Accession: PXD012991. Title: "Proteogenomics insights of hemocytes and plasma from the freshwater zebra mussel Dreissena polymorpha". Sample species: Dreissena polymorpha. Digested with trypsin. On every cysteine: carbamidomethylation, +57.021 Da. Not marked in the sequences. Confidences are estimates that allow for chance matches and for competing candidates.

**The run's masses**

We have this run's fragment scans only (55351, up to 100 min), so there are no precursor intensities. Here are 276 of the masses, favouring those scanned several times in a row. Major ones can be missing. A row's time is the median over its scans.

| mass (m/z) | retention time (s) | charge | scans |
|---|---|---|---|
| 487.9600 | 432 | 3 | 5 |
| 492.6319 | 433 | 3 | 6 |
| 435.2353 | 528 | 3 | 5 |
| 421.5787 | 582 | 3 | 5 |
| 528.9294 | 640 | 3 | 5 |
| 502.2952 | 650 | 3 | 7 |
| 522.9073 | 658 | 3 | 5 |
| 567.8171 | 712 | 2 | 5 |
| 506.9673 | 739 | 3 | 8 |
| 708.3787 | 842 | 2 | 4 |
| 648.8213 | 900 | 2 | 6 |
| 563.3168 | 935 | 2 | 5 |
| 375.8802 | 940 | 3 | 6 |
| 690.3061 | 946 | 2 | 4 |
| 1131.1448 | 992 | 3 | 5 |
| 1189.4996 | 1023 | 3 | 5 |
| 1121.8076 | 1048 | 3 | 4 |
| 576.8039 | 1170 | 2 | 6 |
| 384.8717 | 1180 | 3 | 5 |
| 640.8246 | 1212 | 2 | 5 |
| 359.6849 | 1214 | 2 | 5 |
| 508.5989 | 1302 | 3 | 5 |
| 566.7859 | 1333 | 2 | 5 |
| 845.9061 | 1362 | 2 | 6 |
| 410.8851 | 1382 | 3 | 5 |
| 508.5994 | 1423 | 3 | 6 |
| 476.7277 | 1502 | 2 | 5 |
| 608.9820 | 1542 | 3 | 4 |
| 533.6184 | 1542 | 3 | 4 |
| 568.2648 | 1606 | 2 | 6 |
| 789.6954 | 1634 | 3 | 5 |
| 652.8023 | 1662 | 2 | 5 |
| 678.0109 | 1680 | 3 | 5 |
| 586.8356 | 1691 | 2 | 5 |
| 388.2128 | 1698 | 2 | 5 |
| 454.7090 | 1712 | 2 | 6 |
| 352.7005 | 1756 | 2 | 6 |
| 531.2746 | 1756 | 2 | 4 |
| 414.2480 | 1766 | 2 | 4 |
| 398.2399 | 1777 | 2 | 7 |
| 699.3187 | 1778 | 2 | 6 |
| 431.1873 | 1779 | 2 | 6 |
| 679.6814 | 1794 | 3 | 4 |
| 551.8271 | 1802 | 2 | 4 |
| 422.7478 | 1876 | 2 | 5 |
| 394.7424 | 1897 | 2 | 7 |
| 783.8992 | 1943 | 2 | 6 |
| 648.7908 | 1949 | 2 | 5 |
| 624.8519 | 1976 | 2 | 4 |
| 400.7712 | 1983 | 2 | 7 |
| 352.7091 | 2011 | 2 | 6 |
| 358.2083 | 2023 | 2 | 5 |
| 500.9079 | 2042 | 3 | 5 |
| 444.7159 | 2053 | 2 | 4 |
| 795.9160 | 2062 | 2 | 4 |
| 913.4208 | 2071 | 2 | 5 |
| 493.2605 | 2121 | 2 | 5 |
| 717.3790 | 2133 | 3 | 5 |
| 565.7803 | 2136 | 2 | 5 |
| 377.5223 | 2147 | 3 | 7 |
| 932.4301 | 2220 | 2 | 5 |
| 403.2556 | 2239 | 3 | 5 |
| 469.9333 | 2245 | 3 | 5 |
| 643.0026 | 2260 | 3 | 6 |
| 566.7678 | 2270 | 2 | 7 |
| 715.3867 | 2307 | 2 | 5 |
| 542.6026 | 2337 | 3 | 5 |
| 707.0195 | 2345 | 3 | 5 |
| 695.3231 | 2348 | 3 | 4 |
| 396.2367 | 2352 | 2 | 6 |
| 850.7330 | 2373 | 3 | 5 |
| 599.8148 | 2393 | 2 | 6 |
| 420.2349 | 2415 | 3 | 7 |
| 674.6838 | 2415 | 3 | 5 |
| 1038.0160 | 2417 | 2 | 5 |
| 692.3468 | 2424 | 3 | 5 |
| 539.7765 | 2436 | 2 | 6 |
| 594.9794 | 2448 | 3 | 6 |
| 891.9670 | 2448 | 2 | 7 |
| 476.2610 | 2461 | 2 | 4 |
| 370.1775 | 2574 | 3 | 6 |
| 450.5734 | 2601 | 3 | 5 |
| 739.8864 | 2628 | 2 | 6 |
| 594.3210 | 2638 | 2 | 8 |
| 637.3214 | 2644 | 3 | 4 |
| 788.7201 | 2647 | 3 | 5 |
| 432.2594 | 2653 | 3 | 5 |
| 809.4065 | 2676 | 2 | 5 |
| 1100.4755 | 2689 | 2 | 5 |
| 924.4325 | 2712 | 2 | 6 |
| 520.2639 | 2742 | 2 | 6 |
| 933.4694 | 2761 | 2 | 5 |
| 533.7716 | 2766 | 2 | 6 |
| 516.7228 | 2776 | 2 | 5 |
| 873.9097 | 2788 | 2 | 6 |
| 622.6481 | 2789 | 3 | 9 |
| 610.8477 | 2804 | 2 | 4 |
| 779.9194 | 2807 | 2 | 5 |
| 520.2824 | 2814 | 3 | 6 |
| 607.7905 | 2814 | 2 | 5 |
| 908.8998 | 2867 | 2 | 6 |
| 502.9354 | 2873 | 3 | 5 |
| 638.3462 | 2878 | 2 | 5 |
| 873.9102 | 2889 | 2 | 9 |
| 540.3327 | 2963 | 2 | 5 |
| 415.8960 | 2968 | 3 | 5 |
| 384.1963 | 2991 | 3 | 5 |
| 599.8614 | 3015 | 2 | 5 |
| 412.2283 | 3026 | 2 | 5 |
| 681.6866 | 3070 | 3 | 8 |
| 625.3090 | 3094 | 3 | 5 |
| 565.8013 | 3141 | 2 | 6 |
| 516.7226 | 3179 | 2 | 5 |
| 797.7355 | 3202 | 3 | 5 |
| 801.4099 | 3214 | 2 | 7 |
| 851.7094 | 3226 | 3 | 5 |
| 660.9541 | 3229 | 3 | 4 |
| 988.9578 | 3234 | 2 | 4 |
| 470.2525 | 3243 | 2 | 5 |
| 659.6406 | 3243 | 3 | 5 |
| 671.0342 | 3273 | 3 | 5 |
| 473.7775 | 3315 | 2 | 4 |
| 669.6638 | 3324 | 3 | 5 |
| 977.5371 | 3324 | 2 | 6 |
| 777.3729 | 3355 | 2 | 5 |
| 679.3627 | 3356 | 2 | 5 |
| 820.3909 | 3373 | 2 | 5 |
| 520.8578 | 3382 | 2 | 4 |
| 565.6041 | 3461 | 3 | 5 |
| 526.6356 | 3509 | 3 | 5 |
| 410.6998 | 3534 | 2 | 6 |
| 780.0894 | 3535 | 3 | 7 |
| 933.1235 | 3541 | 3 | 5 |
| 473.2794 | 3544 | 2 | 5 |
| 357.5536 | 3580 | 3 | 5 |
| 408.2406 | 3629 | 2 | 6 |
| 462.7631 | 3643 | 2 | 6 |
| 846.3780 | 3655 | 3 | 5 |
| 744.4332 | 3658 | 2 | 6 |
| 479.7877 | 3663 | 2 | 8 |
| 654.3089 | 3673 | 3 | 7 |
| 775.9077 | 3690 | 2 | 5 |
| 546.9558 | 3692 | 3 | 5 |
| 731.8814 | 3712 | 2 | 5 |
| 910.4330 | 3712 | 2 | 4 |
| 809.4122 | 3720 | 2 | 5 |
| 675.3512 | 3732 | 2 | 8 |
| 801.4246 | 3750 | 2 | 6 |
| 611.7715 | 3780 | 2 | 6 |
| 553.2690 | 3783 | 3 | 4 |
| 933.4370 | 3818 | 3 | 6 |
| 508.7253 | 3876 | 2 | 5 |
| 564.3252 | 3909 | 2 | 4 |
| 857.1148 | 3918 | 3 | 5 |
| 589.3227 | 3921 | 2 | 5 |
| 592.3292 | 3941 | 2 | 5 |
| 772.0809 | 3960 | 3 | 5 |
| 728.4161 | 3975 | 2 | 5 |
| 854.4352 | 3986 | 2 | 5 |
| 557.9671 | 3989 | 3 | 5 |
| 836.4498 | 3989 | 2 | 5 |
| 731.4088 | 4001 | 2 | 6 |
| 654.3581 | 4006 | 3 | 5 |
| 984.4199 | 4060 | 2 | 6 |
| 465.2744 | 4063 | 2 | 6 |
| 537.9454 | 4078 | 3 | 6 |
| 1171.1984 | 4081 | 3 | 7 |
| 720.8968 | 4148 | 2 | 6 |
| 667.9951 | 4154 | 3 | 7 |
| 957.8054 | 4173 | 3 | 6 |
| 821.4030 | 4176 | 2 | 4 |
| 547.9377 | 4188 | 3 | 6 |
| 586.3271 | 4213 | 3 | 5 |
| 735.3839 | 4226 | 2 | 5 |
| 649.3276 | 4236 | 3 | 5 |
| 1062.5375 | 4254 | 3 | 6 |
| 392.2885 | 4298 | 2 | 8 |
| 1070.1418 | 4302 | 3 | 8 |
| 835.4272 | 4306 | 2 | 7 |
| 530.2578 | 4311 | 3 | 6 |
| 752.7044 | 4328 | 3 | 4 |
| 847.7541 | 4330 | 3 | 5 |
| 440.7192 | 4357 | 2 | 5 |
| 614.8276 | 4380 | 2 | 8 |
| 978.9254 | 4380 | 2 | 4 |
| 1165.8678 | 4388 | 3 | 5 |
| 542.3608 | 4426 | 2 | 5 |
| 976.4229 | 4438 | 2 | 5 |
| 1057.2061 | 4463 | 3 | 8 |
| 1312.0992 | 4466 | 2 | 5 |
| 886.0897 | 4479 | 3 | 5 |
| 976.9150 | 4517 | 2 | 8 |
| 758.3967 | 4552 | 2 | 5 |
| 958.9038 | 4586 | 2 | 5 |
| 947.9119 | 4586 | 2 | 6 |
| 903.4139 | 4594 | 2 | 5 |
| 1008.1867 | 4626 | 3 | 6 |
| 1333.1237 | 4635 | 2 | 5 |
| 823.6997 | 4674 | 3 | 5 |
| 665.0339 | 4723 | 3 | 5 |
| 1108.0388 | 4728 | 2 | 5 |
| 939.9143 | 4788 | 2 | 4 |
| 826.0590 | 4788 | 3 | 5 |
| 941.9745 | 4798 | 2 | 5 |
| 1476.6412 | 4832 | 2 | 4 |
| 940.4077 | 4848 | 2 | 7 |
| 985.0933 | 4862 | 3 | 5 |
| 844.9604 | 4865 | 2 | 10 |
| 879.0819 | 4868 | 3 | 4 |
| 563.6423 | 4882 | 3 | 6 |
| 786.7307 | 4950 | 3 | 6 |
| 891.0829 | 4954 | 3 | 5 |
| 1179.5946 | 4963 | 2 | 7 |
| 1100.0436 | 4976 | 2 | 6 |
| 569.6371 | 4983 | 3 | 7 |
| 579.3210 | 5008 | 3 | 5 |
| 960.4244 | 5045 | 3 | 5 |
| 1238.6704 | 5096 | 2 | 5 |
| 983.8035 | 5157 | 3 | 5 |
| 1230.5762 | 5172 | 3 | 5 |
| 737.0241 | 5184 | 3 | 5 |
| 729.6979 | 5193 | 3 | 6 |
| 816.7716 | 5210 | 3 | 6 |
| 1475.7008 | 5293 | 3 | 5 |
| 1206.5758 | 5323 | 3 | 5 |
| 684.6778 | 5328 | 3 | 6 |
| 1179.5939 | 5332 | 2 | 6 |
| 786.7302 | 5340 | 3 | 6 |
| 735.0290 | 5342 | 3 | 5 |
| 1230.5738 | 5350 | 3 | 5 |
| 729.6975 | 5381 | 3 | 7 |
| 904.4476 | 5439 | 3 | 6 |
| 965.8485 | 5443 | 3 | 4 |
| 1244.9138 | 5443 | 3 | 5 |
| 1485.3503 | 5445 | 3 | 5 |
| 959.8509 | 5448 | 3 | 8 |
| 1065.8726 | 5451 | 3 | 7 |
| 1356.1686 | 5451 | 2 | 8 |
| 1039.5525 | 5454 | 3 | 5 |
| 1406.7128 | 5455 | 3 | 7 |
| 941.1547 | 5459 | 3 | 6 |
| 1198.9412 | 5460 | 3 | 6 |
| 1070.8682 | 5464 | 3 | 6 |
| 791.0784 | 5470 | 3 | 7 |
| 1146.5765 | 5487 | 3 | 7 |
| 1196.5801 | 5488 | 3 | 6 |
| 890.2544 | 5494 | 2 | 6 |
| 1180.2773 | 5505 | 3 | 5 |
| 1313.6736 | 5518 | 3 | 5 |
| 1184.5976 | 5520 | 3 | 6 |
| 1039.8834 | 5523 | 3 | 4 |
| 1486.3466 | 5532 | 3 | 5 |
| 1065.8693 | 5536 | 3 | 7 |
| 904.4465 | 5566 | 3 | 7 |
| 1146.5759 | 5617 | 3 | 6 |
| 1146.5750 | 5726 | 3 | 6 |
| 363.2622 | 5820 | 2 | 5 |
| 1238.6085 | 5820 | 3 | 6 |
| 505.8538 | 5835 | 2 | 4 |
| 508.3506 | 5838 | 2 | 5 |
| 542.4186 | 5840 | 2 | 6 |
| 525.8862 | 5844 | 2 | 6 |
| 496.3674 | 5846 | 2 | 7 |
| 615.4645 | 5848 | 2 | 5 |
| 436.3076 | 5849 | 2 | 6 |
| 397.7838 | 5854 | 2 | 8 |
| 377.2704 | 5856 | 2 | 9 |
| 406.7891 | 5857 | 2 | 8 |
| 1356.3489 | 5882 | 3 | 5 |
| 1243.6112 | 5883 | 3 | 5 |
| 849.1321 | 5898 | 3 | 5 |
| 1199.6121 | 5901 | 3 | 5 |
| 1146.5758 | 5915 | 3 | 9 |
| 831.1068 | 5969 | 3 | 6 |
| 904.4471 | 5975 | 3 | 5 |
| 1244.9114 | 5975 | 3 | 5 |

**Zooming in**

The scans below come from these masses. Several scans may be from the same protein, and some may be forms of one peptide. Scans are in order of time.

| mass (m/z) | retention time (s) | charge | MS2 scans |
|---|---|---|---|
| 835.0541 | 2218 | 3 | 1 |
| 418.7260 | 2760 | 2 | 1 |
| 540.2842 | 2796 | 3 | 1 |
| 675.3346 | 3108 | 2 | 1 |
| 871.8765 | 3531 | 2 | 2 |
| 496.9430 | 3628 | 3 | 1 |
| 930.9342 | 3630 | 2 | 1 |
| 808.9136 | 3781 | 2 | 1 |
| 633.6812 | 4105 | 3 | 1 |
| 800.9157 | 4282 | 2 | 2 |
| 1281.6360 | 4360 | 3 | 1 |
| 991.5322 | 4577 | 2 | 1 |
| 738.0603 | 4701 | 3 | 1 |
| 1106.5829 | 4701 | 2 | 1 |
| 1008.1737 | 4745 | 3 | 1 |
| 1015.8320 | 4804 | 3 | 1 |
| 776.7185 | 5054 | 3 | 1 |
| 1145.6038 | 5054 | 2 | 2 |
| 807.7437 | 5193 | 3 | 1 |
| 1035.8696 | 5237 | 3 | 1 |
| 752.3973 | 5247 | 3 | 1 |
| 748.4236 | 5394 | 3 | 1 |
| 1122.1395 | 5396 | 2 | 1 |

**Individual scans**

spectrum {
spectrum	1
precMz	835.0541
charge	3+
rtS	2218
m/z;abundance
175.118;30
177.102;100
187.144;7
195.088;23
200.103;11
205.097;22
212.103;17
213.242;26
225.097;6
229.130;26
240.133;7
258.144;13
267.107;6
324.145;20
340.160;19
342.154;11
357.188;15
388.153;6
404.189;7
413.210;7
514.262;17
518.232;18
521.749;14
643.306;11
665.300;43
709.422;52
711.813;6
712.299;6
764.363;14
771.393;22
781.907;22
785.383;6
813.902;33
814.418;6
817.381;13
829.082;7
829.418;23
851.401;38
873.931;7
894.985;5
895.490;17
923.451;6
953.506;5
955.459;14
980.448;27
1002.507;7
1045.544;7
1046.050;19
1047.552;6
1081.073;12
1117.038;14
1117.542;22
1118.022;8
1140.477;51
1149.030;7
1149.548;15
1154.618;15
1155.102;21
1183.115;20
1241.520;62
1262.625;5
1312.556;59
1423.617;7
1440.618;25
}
Explained peaks: 177.102 a2, 205.097 b2, 771.393 y6, 514.262 y4, 955.459 y15^2, 258.144 y2-18, 817.381 y13^2, 643.306 y5, 873.931 y14^2, 1149.030 y20^2, 413.210 y3, 785.383 y13-64^2, 1047.552 y8, 1262.625 y10
Best hit: GFGGDSAYLSHM(+15.99)NTYIKETHEK with an M+2 precursor, 90%
From: Ras GTPase-activating-like protein IQGAP1 (DPMN_106592, A0A9D4K591)

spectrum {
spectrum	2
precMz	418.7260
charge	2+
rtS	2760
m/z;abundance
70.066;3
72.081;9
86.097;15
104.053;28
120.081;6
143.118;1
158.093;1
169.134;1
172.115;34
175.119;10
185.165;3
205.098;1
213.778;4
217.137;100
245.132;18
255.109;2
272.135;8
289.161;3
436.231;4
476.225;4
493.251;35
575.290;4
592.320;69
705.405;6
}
Explained peaks: 217.137 a2, 592.320 y5, 493.251 y4, 104.053 immonium M, 245.132 b2, 86.097 immonium L/I, 175.119 y1, 72.081 immonium V, 272.135 y2-17, 120.081 immonium F, 705.405 y6, 575.290 y5-17, 436.231 y3, 476.225 y4-17, 289.161 y2, 158.093 y1-17, 205.098 internal GF
Best hit: MIVGFNR, 99%
From: Ras GTPase-activating-like protein IQGAP1 (DPMN_106592, A0A9D4K591)

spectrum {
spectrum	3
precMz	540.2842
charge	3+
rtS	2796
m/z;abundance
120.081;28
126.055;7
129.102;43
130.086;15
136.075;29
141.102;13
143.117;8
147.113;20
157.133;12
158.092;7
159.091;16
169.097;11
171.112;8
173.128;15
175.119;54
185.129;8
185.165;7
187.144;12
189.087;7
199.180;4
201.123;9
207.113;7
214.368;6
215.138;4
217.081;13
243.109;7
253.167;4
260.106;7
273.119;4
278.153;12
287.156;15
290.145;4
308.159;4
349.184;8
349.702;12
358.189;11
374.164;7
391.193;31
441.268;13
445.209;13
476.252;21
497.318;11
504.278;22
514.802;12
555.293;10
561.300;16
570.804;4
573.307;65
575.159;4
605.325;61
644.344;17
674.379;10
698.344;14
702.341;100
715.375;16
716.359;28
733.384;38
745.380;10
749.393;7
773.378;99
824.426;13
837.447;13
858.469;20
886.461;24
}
Explained peaks: 702.341 b6, 773.378 b7, 605.325 y5, 175.119 y1, 733.384 y6, 391.193 y3, 716.359 y6-17, 886.461 b8, 504.278 y4, 858.469 a8, 715.375 y6-18, 217.081 internal ES, 157.133 internal AL-28, 187.144 internal TL-28, 358.189 y6-18^2, 745.380 a7, 185.129 internal AL, 374.164 y3-17, 189.087 internal ST, 158.092 y1-17, 253.167 b2-17, 273.119 y2-17, 290.145 y2, 215.138 internal TL
Best hit: LRESTDALQTLTDR, 99%
From: Ras GTPase-activating-like protein IQGAP1 (DPMN_106592, A0A9D4K591)

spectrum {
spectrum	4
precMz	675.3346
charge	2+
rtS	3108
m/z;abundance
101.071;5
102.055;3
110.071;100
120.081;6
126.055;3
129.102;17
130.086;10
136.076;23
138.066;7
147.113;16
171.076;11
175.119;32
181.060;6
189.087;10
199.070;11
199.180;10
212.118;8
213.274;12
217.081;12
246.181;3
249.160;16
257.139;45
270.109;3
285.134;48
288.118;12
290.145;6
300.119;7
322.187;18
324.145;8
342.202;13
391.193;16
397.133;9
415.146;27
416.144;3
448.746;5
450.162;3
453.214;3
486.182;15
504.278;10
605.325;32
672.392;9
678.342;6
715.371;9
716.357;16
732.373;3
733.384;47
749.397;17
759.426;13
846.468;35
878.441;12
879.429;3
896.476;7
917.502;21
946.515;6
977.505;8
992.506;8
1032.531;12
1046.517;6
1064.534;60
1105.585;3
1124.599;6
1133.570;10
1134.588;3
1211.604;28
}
Against scan 3, this peptide measures about 269.18 Da lighter. Recurring here: that scan's y1, y2, y3, y4, y5 and y6.
Explained peaks: 733.384 y6, 846.468 y7, 605.325 y5, 175.119 y1, 415.146 b4-18, 917.502 y8, 716.357 y6-17, 391.193 y3, 486.182 b5-18, 288.118 internal TDA, 1032.531 y9, 217.081 b2, 199.070 b2-18, 504.278 y4, 1133.570 y10, 189.087 a2, 715.371 y6-18, 300.119 b3-18, 290.145 y2, 101.071 immonium Q, 270.109 internal TDA-18, 102.055 a1
Best hit: ESTDALQTLTDR, 90%
From: Ras GTPase-activating-like protein IQGAP1 (DPMN_106592, A0A9D4K591)

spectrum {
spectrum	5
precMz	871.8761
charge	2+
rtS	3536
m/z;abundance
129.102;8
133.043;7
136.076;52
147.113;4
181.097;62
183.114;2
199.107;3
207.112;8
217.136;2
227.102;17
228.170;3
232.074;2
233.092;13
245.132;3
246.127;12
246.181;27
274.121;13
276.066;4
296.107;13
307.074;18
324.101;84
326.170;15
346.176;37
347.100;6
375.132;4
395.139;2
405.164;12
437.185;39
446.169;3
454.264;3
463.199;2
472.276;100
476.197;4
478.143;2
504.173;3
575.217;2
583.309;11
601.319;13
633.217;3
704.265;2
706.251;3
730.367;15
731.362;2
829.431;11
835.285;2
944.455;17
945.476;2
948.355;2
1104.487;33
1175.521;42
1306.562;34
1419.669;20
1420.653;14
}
Explained peaks: 472.276 y4, 324.101 b2, 136.076 immonium Y, 1175.521 y10, 437.185 b3, 1306.562 y11, 1104.487 y9, 246.181 y2, 227.102 internal EP, 944.455 y8, 730.367 y6, 326.170 internal PEV, 296.107 a2, 601.319 y5, 274.121 internal CL, 405.164 internal CLM, 246.127 internal CL-28, 583.309 y5-18, 829.431 y7, 129.102 y1-18, 133.043 immonium C(cam), 347.100 internal ACD, 476.197 internal CLMA, 375.132 internal CDV, 147.113 y1, 276.066 internal CD, 199.107 internal EP-28, 245.132 internal LM, 454.264 y4-18, 446.169 internal ACDV, 504.173 internal CDVE, 228.170 y2-18, 478.143 internal MACD, 217.136 internal LM-28, 232.074 internal AC
Best hit: YCLMACDVEEPEVK, 99%
From: Ras GTPase-activating-like protein IQGAP1 (DPMN_106592, A0A9D4K591)

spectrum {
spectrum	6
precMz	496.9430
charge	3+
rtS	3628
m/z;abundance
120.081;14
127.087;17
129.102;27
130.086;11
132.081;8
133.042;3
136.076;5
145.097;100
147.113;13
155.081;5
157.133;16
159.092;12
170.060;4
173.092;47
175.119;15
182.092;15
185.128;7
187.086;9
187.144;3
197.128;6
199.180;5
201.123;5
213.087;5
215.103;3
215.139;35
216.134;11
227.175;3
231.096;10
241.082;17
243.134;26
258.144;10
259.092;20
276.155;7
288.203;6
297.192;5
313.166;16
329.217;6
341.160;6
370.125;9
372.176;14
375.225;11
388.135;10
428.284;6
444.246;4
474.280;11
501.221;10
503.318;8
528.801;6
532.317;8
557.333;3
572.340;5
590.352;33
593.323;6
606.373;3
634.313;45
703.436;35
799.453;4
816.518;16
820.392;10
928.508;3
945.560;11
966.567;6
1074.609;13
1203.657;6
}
Explained peaks: 145.097 a2, 173.092 b2, 215.139 internal LE-28, 703.436 y6, 590.352 y5, 129.102 y1-18, 243.134 internal LE, 259.092 internal EE, 241.082 internal EE-18, 157.133 internal AL-28, 816.518 y7, 372.176 internal LEE, 1074.609 y9, 147.113 y1, 945.560 y8, 216.134 internal SK, 130.086 y1-17, 375.225 y3, 501.221 internal LEEE, 258.144 y2-18, 388.135 internal EEE, 231.096 internal EE-28, 370.125 internal EEE-18, 503.318 y4, 185.128 internal AL, 276.155 y2, 528.801 y9-18^2, 593.323 y10-18^2, 428.284 internal ISKV, 329.217 internal ISK, 1203.657 y10, 201.123 internal IS, 572.340 y5-18, 155.081 b2-18, 199.180 internal II-28, 444.246 internal SKVE, 227.175 internal II
Best hit: TALEEEIISKVEK, 99%
From: Ras GTPase-activating-like protein IQGAP1 (DPMN_106592, A0A9D4K591)

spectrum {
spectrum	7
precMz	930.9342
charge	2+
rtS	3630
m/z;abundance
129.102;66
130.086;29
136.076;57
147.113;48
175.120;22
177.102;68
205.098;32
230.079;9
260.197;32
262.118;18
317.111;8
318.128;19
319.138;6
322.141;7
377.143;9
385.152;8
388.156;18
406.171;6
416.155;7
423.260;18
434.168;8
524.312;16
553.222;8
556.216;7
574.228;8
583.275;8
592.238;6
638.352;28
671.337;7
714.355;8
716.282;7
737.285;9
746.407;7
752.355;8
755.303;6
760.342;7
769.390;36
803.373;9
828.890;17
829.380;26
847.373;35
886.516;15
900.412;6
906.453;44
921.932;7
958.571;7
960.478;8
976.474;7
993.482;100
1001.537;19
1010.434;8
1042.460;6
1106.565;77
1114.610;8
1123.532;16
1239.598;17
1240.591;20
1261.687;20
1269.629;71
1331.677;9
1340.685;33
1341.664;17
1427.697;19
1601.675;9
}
Explained peaks: 993.482 y8, 1106.565 y9, 1269.629 y10, 177.102 a2, 129.102 y1-18, 136.076 immonium Y, 147.113 y1, 906.453 y7, 769.390 y6, 1340.685 y11, 205.098 b2, 260.197 y2, 130.086 y1-17, 638.352 y5, 1427.697 y12, 262.118 b3, 423.260 y3, 828.890 y15^2, 524.312 y4, 377.143 internal FGGD, 230.079 internal GGD, 1601.675 b15, 737.285 b8-18, 714.355 y12^2, 434.168 b5, 317.111 internal GGDS, 752.355 y6-17, 574.228 b7-18, 322.141 internal SAY, 921.932 precursor-18^2, 416.155 b5-18, 592.238 b7, 755.303 b8, 319.138 b4, 406.171 a5
Best hit: GFGGDSAYLSHMNTYIK, 99%
From: Ras GTPase-activating-like protein IQGAP1 (DPMN_106592, A0A9D4K591)

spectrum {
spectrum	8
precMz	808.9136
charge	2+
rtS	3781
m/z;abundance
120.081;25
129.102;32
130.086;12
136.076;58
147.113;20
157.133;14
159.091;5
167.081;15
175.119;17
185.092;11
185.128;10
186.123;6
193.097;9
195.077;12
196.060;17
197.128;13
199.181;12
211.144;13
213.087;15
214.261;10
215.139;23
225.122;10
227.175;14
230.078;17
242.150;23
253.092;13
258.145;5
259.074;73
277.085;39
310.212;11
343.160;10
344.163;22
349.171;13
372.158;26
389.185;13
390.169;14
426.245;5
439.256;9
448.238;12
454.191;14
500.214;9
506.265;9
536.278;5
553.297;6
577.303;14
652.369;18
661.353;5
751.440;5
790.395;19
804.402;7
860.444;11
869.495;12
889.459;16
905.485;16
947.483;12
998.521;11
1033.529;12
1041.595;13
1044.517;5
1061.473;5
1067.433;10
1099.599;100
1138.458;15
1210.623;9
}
Explained peaks: 1099.599 y10, 259.074 b2-18, 277.085 b2, 129.102 y1-18, 372.158 b3-18, 147.113 y1, 790.395 y7, 652.369 internal PLVENV, 889.459 y8, 213.087 b2-64, 390.169 b3, 349.171 y3, 389.185 internal M(+15.99)LQ, 448.238 y4, 130.086 y1-17, 310.212 internal PLV, 343.160 internal VEN, 500.214 b4-18, 1210.623 y11-17, 439.256 internal PLVE, 553.297 internal PLVEN, 661.353 y6
Best hit: EM(+15.99)LQPLVENVVSDK, 99%
From: Ras GTPase-activating-like protein IQGAP1 (DPMN_106592, A0A9D4K591)

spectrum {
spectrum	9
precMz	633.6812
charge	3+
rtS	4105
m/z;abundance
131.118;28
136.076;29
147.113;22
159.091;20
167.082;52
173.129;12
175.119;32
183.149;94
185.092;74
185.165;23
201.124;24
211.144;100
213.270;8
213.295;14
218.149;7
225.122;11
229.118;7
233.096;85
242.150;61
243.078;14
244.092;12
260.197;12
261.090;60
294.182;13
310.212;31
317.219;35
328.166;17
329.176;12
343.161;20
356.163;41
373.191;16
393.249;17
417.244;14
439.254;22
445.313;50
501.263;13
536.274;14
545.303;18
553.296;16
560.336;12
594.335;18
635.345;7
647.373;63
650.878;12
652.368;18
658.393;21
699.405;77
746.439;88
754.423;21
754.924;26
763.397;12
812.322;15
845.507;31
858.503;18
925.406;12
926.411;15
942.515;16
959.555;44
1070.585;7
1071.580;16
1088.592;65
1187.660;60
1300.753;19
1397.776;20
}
Explained peaks: 211.144 internal PL, 183.149 internal PL-28, 746.439 y7, 233.096 a2, 699.405 y13^2, 1088.592 y10, 647.373 y6, 242.150 internal LQ, 1187.660 y11, 261.090 b2, 445.313 y4, 959.555 y9, 356.163 b3-18, 317.219 y3, 845.507 y8, 310.212 internal PLV, 754.924 y14-17^2, 201.124 internal VE-28, 439.254 internal PLVE, 147.113 y1, 754.423 y14-18^2, 343.161 internal VEN, 1300.753 y12, 594.335 y11^2, 652.368 internal PLVENV, 942.515 y9-17, 373.191 internal MLQ, 1071.580 y10-17, 553.296 internal PLVEN, 243.078 b2-18, 244.092 internal EN, 650.878 y12^2, 260.197 y2, 560.336 y5, 1070.585 y10-18, 229.118 internal VE
Best hit: EMLQPLVENVVSDKGLK, 99%
From: Ras GTPase-activating-like protein IQGAP1 (DPMN_106592, A0A9D4K591)

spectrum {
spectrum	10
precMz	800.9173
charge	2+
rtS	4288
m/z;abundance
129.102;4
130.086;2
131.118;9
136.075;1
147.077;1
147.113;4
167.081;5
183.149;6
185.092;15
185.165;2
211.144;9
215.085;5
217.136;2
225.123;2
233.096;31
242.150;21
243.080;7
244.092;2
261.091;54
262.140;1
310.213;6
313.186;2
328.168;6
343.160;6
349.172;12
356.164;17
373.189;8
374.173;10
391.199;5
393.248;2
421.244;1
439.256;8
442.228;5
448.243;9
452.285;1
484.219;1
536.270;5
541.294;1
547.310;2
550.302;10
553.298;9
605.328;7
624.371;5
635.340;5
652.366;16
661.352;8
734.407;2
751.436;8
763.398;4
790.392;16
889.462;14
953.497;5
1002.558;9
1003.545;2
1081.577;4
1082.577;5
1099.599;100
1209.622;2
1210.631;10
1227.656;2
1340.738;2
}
Compared with scan 8, this peptide measures about 15.99 Da lighter. Recurring here: that scan's y1, y3, y4, y6, y7, y8 and y10. Moved by the same mass: scan 8's b2 to 261.091, b3 to 374.173.
Explained peaks: 1099.599 y10, 261.091 b2, 233.096 a2, 242.150 internal LQ, 356.164 b3-18, 790.392 y7, 652.366 internal PLVENV, 889.462 y8, 349.172 y3, 1210.631 y11-17, 550.302 y10^2, 374.173 b3, 448.243 y4, 211.144 internal PL, 553.298 internal PLVEN, 1002.558 y9, 661.352 y6, 373.189 internal MLQ, 439.256 internal PLVE, 243.080 b2-18, 605.328 y11-18^2, 310.213 internal PLV, 183.149 internal PL-28, 343.160 internal VEN, 442.228 internal VENV, 1082.577 y10-17, 147.113 y1, 129.102 y1-18, 1081.577 y10-18, 547.310 y5, 130.086 y1-17, 313.186 internal NVV, 244.092 internal EN, 1227.656 y11, 1340.738 y12, 262.140 y2, 541.294 y10-18^2, 484.219 b4-18, 452.285 internal LQPL
Best hit: EMLQPLVENVVSDK, 99%
From: Ras GTPase-activating-like protein IQGAP1 (DPMN_106592, A0A9D4K591)

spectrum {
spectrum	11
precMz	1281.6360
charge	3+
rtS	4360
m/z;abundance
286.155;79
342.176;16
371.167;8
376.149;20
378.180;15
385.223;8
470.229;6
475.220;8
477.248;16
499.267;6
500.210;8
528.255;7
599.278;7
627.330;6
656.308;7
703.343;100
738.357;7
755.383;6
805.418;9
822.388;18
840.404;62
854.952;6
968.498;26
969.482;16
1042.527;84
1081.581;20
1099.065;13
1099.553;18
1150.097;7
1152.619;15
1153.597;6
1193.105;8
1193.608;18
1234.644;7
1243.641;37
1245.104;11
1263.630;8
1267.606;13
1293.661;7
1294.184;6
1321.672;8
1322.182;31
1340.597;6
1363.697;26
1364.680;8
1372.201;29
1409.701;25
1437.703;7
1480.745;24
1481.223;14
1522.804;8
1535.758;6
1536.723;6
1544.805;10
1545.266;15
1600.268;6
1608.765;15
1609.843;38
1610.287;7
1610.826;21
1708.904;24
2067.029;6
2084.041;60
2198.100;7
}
Explained peaks: 703.343 y6, 1042.527 y18^2, 286.155 b2, 840.404 y7, 2084.041 y18, 1609.843 y14, 1243.641 y22^2, 1372.201 y25^2, 968.498 y8, 1363.697 y25-17^2, 1708.904 y15, 1081.581 y9, 376.149 internal PYD, 1193.608 y21^2 iso1, 822.388 y7-18, 342.176 internal VNQ, 477.248 y4, 1152.619 y10, 378.180 y3, 1099.065 y19^2, 805.418 y14^2, 500.210 internal NQQE, 1522.804 y13, 1321.672 y24^2, 475.220 internal PYDV, 371.167 internal NQQ, 385.223 b3, 1193.105 y21^2, 738.357 b6-17, 1610.287 b29-18^2, 528.255 internal WVNQ, 2067.029 y18-17, 627.330 b5, 854.952 y15^2, 1535.758 y28-18^2, 1600.268 y29-17^2, 1340.597 b12-17, 755.383 b6, 499.267 b4
Best hit: VWVNQQESETGVTSTLPYDVSIEQALKHPEVCAK, 99%
From: Ras GTPase-activating-like protein IQGAP1 (DPMN_106592, A0A9D4K591)

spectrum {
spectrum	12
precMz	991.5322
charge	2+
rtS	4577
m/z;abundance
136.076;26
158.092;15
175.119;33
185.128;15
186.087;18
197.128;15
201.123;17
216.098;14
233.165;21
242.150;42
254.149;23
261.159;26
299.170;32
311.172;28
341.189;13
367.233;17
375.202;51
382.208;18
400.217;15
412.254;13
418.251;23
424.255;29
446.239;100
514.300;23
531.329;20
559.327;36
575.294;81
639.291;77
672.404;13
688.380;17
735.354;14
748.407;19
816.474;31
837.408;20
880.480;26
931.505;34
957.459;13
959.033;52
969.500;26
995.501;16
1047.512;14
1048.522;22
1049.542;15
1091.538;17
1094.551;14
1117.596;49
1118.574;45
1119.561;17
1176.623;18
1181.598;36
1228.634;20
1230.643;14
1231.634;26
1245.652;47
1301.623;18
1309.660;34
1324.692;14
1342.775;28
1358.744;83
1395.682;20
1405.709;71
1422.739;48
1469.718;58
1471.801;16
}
Explained peaks: 446.239 b4, 1358.744 y12-64, 575.294 y5-64, 639.291 y5, 1405.709 y12-17, 959.033 precursor-64^2, 375.202 b3, 1117.596 y10-64, 1422.739 y12, 1245.652 y11-64, 559.327 b5, 1181.598 y10, 1309.660 y11, 175.119 y1, 299.170 internal LNA, 816.474 y7-64, 1342.775 b12, 136.076 immonium Y, 261.159 b2, 880.480 y7, 233.165 a2, 531.329 a5, 688.380 y6-64, 995.501 y8, 158.092 y1-17, 735.354 y6-17, 412.254 internal LNAI, 672.404 b6
Best hit: FLNAILQSVDKIPYGM(+15.99)R with an M+1 precursor, 98%
From: Ras GTPase-activating-like protein IQGAP1 (DPMN_106592, A0A9D4K591)

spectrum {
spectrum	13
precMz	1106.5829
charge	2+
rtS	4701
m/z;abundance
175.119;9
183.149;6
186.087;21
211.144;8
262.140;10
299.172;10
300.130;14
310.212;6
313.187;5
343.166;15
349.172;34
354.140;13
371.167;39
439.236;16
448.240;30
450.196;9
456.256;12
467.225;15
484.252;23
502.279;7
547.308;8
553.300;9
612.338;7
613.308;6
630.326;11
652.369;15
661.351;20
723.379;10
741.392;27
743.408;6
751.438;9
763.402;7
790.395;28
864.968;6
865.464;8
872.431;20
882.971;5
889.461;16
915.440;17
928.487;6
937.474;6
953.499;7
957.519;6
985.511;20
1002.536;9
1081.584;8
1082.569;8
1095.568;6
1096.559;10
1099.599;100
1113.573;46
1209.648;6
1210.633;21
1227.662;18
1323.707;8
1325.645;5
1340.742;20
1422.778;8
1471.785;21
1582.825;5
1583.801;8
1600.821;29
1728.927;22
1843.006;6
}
Compared with scan 10, this peptide measures about 611.33 Da heavier. Recurring here: that scan's y4, y5, y6, y7, y8, y10, y11 and y12. Shifted by that mass: scan 10's b2 to 872.431 (b8 here), b3 to 985.511 (b9 here).
Explained peaks: 1099.599 y10, 1113.573 b10, 371.167 b4, 349.172 y3, 448.240 y4, 1600.821 y14, 790.395 y7, 741.392 b7, 484.252 b5, 1728.927 y15, 1210.633 b11, 1471.785 y13, 186.087 b2, 1340.742 y12, 985.511 b9, 872.431 b8, 661.351 y6, 1227.662 y11, 889.461 y8, 652.369 internal PLVENV, 467.225 b5-17, 300.130 b3, 354.140 b4-17, 456.256 a5, 299.172 internal NAL, 262.140 y2, 723.379 b7-18, 553.300 internal PLVEN, 1323.707 b12, 547.308 y5, 1583.801 y14-17, 865.464 y15^2 iso1, 1422.778 b13, 211.144 internal PL, 1081.584 y10-18, 1082.569 y10-17, 183.149 internal PL-28, 864.968 y15^2, 957.519 a9, 310.212 internal PLV, 1095.568 b10-18, 1209.648 y11-18, 313.187 internal NVV, 1582.825 y14-18, 882.971 b16^2
Best hit: GQNALKEMLQPLVENVVSDK, 99%
From: Ras GTPase-activating-like protein IQGAP1 (DPMN_106592, A0A9D4K591)

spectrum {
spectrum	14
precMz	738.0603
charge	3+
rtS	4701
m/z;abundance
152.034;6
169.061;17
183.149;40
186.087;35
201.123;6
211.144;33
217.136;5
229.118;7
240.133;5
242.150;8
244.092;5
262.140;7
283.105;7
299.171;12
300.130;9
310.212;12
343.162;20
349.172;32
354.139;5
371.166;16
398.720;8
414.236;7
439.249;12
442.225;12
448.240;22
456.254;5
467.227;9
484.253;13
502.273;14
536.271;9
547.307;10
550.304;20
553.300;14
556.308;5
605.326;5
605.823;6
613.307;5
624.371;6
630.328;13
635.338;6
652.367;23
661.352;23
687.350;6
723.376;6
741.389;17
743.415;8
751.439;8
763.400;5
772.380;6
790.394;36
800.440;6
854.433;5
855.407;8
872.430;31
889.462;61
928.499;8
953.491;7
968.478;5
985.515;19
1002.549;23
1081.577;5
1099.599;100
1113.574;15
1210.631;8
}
Same neutral mass as scan 13, in a different charge state and at about the same time. Shared peaks include that scan's y2, y3, y4, y5, y6, y7, y8 and y10.
Explained peaks: 1099.599 y10, 889.462 y8, 183.149 internal PL-28, 790.394 y7, 186.087 b2, 211.144 internal PL, 349.172 y3, 872.430 b8, 652.367 internal PLVENV, 1002.549 y9, 661.352 y6, 448.240 y4, 343.162 internal VEN, 550.304 y10^2, 985.515 b9, 741.389 b7, 169.061 b2-17, 371.166 b4, 1113.574 b10, 553.300 internal PLVEN, 502.273 internal LKEM, 484.253 b5, 310.212 internal PLV, 299.171 internal NAL, 547.307 y5, 467.227 b5-17, 300.130 b3, 242.150 internal LQ, 855.407 b8-17, 1210.631 b11, 262.140 y2, 283.105 b3-17, 229.118 internal VE, 723.376 b7-18, 201.123 internal VE-28, 605.823 y11-18^2 iso1, 772.380 y7-18, 456.254 a5, 354.139 b4-17, 244.092 internal EN, 605.326 y11-18^2
Best hit: GQNALKEMLQPLVENVVSDK, 99%
From: Ras GTPase-activating-like protein IQGAP1 (DPMN_106592, A0A9D4K591)

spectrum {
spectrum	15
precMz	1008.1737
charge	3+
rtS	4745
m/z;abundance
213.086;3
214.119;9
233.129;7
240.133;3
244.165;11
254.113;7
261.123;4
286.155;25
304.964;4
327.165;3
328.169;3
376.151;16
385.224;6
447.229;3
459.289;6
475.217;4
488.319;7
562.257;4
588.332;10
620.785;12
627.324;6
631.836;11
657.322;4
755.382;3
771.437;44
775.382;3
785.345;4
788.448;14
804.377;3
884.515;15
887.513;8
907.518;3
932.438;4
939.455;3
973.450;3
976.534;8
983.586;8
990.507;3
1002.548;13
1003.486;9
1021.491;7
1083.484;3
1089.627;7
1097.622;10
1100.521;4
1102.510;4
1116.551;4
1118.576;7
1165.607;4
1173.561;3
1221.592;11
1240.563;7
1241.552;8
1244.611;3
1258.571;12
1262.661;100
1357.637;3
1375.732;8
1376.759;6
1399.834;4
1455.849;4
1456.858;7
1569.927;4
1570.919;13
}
Explained peaks: 1262.661 y11, 286.155 b2, 376.151 internal PYD, 788.448 y7, 1002.548 y9, 1258.571 b11, 631.836 y11^2, 588.332 y5, 214.119 internal VN, 1375.732 y12, 1241.552 b11-17, 887.513 y8, 1240.563 b11-18, 233.129 internal PY-28, 627.324 b5, 459.289 y4, 385.224 b3, 261.123 internal PY, 475.217 internal PYDV, 1165.607 y10, 755.382 b6, 1357.637 b12, 1083.484 b9-17
Best hit: VWVNQQESETGVTSTLPYDVSIEQALK with an M+1 precursor, 99%
From: Ras GTPase-activating-like protein IQGAP1 (DPMN_106592, A0A9D4K591)

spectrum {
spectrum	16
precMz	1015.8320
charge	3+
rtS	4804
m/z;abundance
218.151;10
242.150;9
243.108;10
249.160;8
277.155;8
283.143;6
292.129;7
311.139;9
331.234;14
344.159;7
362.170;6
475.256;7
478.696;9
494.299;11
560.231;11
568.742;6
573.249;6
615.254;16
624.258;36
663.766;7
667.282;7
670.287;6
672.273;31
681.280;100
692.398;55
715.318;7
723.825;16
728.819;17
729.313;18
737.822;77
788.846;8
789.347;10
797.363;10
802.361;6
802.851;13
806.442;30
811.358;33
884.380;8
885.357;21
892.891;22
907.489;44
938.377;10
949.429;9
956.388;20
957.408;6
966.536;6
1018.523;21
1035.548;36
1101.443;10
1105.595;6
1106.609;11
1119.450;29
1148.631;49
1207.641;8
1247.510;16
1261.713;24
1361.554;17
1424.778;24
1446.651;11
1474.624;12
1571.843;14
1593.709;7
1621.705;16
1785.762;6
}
Explained peaks: 681.280 b11^2, 737.822 b12^2, 692.398 y6, 1148.631 y10, 907.489 y8, 624.258 b10^2, 1035.548 y9, 811.358 b13^2, 672.273 b11-18^2, 806.442 y7, 1119.450 b9, 1261.713 y11, 1424.778 y12, 892.891 b14^2, 1018.523 y9-17, 885.357 b7, 956.388 b8, 729.313 b12-17^2, 1361.554 b11, 728.819 b12-18^2, 1247.510 b10, 615.254 b10-18^2, 1621.705 b13, 331.234 y3, 1571.843 y13, 802.851 b13-17^2, 494.299 y4, 560.231 b9^2, 243.108 internal QN, 938.377 b8-18, 218.151 y2, 1101.443 b9-18, 311.139 internal FY, 949.429 b15^2, 478.696 b8^2, 242.150 internal LQ, 277.155 internal YL, 249.160 internal YL-28, 884.380 b14-17^2, 1593.709 a13, 344.159 internal QTN, 475.256 internal PTYL, 292.129 internal YQ, 283.143 internal FY-28, 362.170 internal PTY
Best hit: ESHDRMEAYQNLFYLLQTNPTYLAK, 99%
From: Ras GTPase-activating-like protein IQGAP1 (DPMN_106592, A0A9D4K591)

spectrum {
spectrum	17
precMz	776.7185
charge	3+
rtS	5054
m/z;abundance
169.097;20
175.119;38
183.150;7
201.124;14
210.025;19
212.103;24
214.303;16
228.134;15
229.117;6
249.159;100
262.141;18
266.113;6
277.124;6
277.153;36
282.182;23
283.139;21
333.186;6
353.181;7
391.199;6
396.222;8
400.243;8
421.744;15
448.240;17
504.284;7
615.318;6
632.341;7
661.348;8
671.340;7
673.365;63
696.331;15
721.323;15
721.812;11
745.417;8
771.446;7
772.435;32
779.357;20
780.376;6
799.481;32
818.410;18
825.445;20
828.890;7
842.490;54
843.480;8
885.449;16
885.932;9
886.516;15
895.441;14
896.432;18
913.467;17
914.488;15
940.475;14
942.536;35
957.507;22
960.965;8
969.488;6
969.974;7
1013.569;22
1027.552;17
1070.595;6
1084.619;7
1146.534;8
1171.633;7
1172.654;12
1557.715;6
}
Explained peaks: 249.159 a2, 277.153 b2, 282.182 internal PAI, 283.139 internal NPA, 779.357 y14^2, 262.141 y2, 448.240 y4, 885.449 y16^2, 661.348 y6, 960.965 y18-17^2, 771.446 b7, 828.890 y15^2, 391.199 b3, 969.488 y18^2, 1557.715 y14
Best hit: YINPAIVSPDAFDIINVSVDK with a calcium ion in place of two protons (+37.947 Da) (unlocalised), 40%; alternatively anything else, 60%
From: Ras GTPase-activating-like protein IQGAP1 (DPMN_106592, A0A9D4K591), if the peptide is right

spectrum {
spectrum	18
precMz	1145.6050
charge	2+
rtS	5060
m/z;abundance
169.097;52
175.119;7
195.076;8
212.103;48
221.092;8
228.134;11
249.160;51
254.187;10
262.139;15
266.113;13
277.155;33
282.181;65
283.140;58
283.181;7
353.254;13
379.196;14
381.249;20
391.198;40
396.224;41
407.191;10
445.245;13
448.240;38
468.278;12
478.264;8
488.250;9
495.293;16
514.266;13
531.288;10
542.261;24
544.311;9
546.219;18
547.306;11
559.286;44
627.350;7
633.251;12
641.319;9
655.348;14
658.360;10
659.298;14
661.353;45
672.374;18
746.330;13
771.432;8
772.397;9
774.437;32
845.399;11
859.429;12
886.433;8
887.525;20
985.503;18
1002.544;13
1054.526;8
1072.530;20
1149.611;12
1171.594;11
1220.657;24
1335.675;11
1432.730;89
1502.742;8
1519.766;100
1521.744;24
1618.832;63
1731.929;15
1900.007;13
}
Explained peaks: 1519.766 y14, 1432.730 y13, 282.181 internal PAI, 1618.832 y15, 283.140 internal NPA, 169.097 internal PA, 249.160 a2, 212.103 internal NP, 661.353 y6, 559.286 b5, 396.224 internal INPA, 391.198 b3, 448.240 y4, 277.155 b2, 774.437 y7, 1220.657 y11, 542.261 b5-17, 381.249 internal PAIV, 887.525 y8, 546.219 internal PDAFD, 672.374 b6, 262.139 y2, 1731.929 y16, 655.348 b6-17, 1900.007 y18, 1002.544 y9, 468.278 internal PAIVS, 1149.611 y10, 1335.675 y12, 228.134 internal IN, 547.306 y5, 531.288 a5, 488.250 b4, 771.432 b7, 1502.742 y14-17
Best hit: YINPAIVSPDAFDIINVSVDK, 99%
From: Ras GTPase-activating-like protein IQGAP1 (DPMN_106592, A0A9D4K591)

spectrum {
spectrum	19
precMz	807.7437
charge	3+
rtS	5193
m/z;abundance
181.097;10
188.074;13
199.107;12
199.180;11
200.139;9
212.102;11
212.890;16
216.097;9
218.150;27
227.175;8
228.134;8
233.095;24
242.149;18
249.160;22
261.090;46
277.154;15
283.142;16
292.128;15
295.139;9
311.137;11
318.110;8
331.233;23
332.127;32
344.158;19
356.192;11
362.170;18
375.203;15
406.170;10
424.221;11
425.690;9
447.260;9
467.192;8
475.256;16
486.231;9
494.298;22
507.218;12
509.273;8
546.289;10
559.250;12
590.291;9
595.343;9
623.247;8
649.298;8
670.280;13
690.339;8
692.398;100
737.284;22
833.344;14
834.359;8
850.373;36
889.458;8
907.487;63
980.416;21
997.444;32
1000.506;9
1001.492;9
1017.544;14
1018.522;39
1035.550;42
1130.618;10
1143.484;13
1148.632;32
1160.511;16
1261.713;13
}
Compared with scan 16, this peptide measures about 624.26 Da lighter. Shared peaks include scan 16's y2, y3, y4, y6, y8, y9, y10 and y11. Shifted by that mass: scan 16's b7 to 261.090 (b2 here), b8 to 332.127 (b3 here), b10 to 623.247 (b5 here), b11 to 737.284 (b6 here), b13 to 997.444 (b8 here).
Explained peaks: 692.398 y6, 907.487 y8, 261.090 b2, 1035.550 y9, 1018.522 y9-17, 850.373 b7, 332.127 b3, 1148.632 y10, 997.444 b8, 218.150 y2, 233.095 a2, 331.233 y3, 249.160 internal YL-28, 494.298 y4, 737.284 b6, 980.416 b8-17, 344.158 internal QTN, 242.149 internal LQ, 362.170 internal PTY, 475.256 internal PTYL, 1160.511 b9, 283.142 internal FY-28, 292.128 internal YQ, 375.203 internal NLF, 277.154 internal YL, 833.344 b7-17, 1017.544 y9-18, 1261.713 y11, 1143.484 b9-17, 199.107 internal PT, 199.180 internal LL-28, 212.102 internal NP, 356.192 internal QNL, 424.221 internal LFY, 311.137 internal FY, 406.170 internal YQN, 181.097 internal PT-18, 546.289 internal PTYLA, 1130.618 y10-18, 200.139 y2-18, 595.343 y5, 216.097 internal TN, 623.247 b5, 227.175 internal LL, 509.273 y9-18^2, 228.134 internal NL
Best hit: MEAYQNLFYLLQTNPTYLAK, 99%
From: Ras GTPase-activating-like protein IQGAP1 (DPMN_106592, A0A9D4K591)

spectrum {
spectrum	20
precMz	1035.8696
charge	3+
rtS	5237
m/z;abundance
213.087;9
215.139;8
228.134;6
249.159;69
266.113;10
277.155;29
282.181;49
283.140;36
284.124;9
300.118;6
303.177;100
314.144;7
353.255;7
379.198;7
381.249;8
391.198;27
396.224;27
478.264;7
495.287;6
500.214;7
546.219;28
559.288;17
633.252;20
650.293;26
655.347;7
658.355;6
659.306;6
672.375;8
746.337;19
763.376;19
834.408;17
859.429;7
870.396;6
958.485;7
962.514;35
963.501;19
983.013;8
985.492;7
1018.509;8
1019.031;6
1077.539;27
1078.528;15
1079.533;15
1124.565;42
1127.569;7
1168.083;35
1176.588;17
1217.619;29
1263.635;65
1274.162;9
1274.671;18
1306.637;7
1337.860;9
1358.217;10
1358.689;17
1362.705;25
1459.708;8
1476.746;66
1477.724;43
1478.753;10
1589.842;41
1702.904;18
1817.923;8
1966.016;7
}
Compared with scan 18, the neutral mass is about 815.39 Da heavier. Shared peaks include that scan's b2, b3, b5 and b6. Shifted by that mass: scan 18's y2 to 1077.539 (y9 here), y4 to 1263.635 (y11 here), y5 to 1362.705 (y12 here), y6 to 1476.746 (y13 here), y7 to 1589.842 (y14 here).
Explained peaks: 303.177 y2, 249.159 a2, 1476.746 y13, 1263.635 y11, 282.181 internal PAI, 1124.565 y20^2, 1589.842 y14, 283.140 internal NPA, 1168.083 y21^2, 962.514 y8, 277.155 b2, 1217.619 y22^2, 546.219 internal PDAFD, 391.198 b3, 396.224 internal INPA, 1077.539 y9, 650.293 y5, 1362.705 y12, 763.376 y6, 1702.904 y15, 1274.671 y23^2 iso1, 559.288 b5, 834.408 y7, 1358.217 y25^2, 213.087 internal PD, 284.124 internal PDA, 1274.162 y23^2, 672.375 b6, 381.249 internal PAIV, 1459.708 y13-17, 1817.923 y16, 983.013 y17^2, 215.139 internal LT, 655.347 b6-17, 228.134 internal IN, 659.306 internal PDAFDI, 300.118 internal SPD
Best hit: YINPAIVSPDAFDIINVSVDKALTMDQR, 99%
From: Ras GTPase-activating-like protein IQGAP1 (DPMN_106592, A0A9D4K591)

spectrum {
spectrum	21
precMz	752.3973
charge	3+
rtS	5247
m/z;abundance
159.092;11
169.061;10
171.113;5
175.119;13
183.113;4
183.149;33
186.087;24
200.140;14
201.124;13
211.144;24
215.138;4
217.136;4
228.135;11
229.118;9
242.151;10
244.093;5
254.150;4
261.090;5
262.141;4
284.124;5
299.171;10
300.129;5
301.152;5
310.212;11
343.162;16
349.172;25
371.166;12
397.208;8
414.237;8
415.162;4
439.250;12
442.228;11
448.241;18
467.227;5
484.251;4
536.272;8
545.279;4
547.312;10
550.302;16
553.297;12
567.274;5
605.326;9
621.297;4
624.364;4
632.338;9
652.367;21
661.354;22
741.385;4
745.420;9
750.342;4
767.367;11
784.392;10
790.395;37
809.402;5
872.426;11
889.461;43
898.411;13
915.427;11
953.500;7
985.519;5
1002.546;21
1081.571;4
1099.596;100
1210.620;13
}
Compared with scan 14, the neutral mass is about 43.01 Da heavier. Recurring here: that scan's y4, y5, y6, y7, y8, y9, y10 and y10^2. Shifted by that mass: that scan's b7 to 784.392, b8 to 915.427.
Explained peaks: 1099.596 y10, 889.461 y8, 790.395 y7, 183.149 internal PL-28, 349.172 y3, 211.144 internal PL, 186.087 b2, 661.354 y6, 1002.546 y9, 652.367 internal PLVENV, 448.241 y4, 550.302 y10^2, 343.162 internal VEN, 201.124 internal VE-28, 1210.620 y11-17, 898.411 b8-17, 553.297 internal PLVEN, 371.166 b4, 872.426 y8-17, 767.367 b7-17, 310.212 internal PLV, 915.427 b8, 442.228 internal VENV, 169.061 b2-17, 299.171 internal NAL, 242.151 internal LQ, 547.312 y5, 784.392 b7, 229.118 internal VE, 605.326 y11-18^2, 414.237 internal LK(+43.01)E, 985.519 y9-17, 261.090 internal EM, 467.227 b5-17, 300.129 b3, 244.093 internal EN, 301.152 internal K(+43.01)E, 484.251 b5, 262.141 y2
Best hit: GQNALK(+43.01)EMLQPLVENVVSDK, 90%
From: Ras GTPase-activating-like protein IQGAP1 (DPMN_106592, A0A9D4K591)

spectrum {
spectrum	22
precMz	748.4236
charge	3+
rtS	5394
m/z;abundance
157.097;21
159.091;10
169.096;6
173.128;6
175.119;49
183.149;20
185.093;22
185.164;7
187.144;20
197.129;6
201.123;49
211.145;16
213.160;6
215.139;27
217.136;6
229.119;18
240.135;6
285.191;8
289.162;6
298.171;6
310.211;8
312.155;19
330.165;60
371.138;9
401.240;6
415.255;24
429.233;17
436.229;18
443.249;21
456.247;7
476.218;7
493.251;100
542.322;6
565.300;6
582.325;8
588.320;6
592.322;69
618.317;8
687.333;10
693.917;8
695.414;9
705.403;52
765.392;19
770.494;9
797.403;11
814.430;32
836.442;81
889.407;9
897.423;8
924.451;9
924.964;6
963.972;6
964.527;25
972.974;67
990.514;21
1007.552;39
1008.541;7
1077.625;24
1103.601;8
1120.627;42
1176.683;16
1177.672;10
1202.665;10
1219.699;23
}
Compared with scan 2, this peptide measures about 1406.81 Da heavier. Recurring here: scan 2's y1, y2, y3, y4, y5 and y6.
Explained peaks: 493.251 y4, 836.442 y7, 592.322 y5, 330.165 b3, 705.403 y6, 201.123 internal VT, 175.119 y1, 1120.627 y9, 1007.552 y8, 814.430 b8, 215.139 b2, 415.255 a4, 1219.699 y10, 157.097 internal VG, 443.249 b4, 990.514 y8-17, 183.149 internal PL-28, 187.144 a2, 312.155 b3-18, 229.119 internal DI, 436.229 y3, 429.233 internal TDIV, 211.145 internal PL, 797.403 b8-17, 1202.665 y10-17, 695.414 b13-18^2, 310.211 internal PLV, 1103.601 y9-17, 285.191 internal IK(+43.01), 185.164 internal IV-28, 289.162 y2, 197.129 b2-18, 173.128 internal VT-28, 542.322 b5, 213.160 internal IV
Best hit: ITDIVTGNPLVIK(+43.01)MIVGFNR, 90%
From: Ras GTPase-activating-like protein IQGAP1 (DPMN_106592, A0A9D4K591)

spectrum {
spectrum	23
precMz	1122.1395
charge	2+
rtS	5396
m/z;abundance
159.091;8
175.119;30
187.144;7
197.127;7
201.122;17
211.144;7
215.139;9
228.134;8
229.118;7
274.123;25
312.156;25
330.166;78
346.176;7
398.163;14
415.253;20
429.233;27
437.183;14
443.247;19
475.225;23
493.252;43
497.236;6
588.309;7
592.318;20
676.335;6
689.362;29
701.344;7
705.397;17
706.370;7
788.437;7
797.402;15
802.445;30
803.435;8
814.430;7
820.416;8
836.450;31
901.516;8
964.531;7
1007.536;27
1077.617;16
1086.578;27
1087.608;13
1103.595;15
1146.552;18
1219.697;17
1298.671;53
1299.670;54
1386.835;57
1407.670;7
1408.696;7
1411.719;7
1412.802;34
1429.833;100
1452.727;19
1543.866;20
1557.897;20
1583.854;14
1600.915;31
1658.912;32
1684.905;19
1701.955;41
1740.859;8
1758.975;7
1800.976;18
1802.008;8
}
Same neutral mass and time as scan 22, whose b4, b8, y4, y5, y6, y7, y8 and y10 are here too. So this is probably the same peptide, although on its own this scan gives no match.
Explained peaks: no assignments
Best hit: no peptide assigned

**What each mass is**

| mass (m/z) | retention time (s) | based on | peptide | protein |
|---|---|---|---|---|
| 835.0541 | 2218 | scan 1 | GFGGDSAYLSHM(+15.99)NTYIKETHEK with an M+2 precursor | Ras GTPase-activating-like protein IQGAP1 (A0A9D4K591) |
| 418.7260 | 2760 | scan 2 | MIVGFNR | Ras GTPase-activating-like protein IQGAP1 (A0A9D4K591) |
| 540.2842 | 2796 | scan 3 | LRESTDALQTLTDR | Ras GTPase-activating-like protein IQGAP1 (A0A9D4K591) |
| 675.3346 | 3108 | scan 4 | ESTDALQTLTDR | Ras GTPase-activating-like protein IQGAP1 (A0A9D4K591) |
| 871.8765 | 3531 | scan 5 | YCLMACDVEEPEVK | Ras GTPase-activating-like protein IQGAP1 (A0A9D4K591) |
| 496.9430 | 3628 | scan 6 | TALEEEIISKVEK | Ras GTPase-activating-like protein IQGAP1 (A0A9D4K591) |
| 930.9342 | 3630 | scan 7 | GFGGDSAYLSHMNTYIK | Ras GTPase-activating-like protein IQGAP1 (A0A9D4K591) |
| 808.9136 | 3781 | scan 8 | EM(+15.99)LQPLVENVVSDK | Ras GTPase-activating-like protein IQGAP1 (A0A9D4K591) |
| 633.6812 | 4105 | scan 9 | EMLQPLVENVVSDKGLK | Ras GTPase-activating-like protein IQGAP1 (A0A9D4K591) |
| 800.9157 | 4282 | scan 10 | EMLQPLVENVVSDK | Ras GTPase-activating-like protein IQGAP1 (A0A9D4K591) |
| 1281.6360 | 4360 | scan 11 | VWVNQQESETGVTSTLPYDVSIEQALKHPEVCAK | Ras GTPase-activating-like protein IQGAP1 (A0A9D4K591) |
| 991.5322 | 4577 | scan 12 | FLNAILQSVDKIPYGM(+15.99)R with an M+1 precursor | Ras GTPase-activating-like protein IQGAP1 (A0A9D4K591) |
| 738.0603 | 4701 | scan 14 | GQNALKEMLQPLVENVVSDK | Ras GTPase-activating-like protein IQGAP1 (A0A9D4K591) |
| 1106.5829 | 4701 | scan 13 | GQNALKEMLQPLVENVVSDK | Ras GTPase-activating-like protein IQGAP1 (A0A9D4K591) |
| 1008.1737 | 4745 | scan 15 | VWVNQQESETGVTSTLPYDVSIEQALK with an M+1 precursor | Ras GTPase-activating-like protein IQGAP1 (A0A9D4K591) |
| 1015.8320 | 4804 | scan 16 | ESHDRMEAYQNLFYLLQTNPTYLAK | Ras GTPase-activating-like protein IQGAP1 (A0A9D4K591) |
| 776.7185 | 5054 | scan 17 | YINPAIVSPDAFDIINVSVDK + a calcium ion in place of two protons (+37.947 Da) (site open) (only a guess) | Ras GTPase-activating-like protein IQGAP1 (A0A9D4K591), if the peptide is right |
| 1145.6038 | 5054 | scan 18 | YINPAIVSPDAFDIINVSVDK | Ras GTPase-activating-like protein IQGAP1 (A0A9D4K591) |
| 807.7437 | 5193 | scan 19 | MEAYQNLFYLLQTNPTYLAK | Ras GTPase-activating-like protein IQGAP1 (A0A9D4K591) |
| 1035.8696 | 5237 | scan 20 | YINPAIVSPDAFDIINVSVDKALTMDQR | Ras GTPase-activating-like protein IQGAP1 (A0A9D4K591) |
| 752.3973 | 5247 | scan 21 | GQNALK(+43.01)EMLQPLVENVVSDK | Ras GTPase-activating-like protein IQGAP1 (A0A9D4K591) |
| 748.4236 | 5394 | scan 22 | ITDIVTGNPLVIK(+43.01)MIVGFNR | Ras GTPase-activating-like protein IQGAP1 (A0A9D4K591) |
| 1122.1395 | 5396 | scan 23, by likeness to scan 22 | ITDIVTGNPLVIK(+43.01)MIVGFNR | Ras GTPase-activating-like protein IQGAP1 (A0A9D4K591) |

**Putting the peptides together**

- Scans 1, 2, 3, 4, 5, 6, 7, 8, 9, 10, 11, 12, 13, 14, 15, 16, 18, 19, 20, 21 and 22: 18 peptides of Ras GTPase-activating-like protein IQGAP1 (DPMN_106592, A0A9D4K591). These scans cover residues 1086-1110, 1150-1182, 1186-1208, 1219-1283, 1317-1344, 1362-1383 and 1387-1400 of its 1609 residues. Scan 17 may belong here too.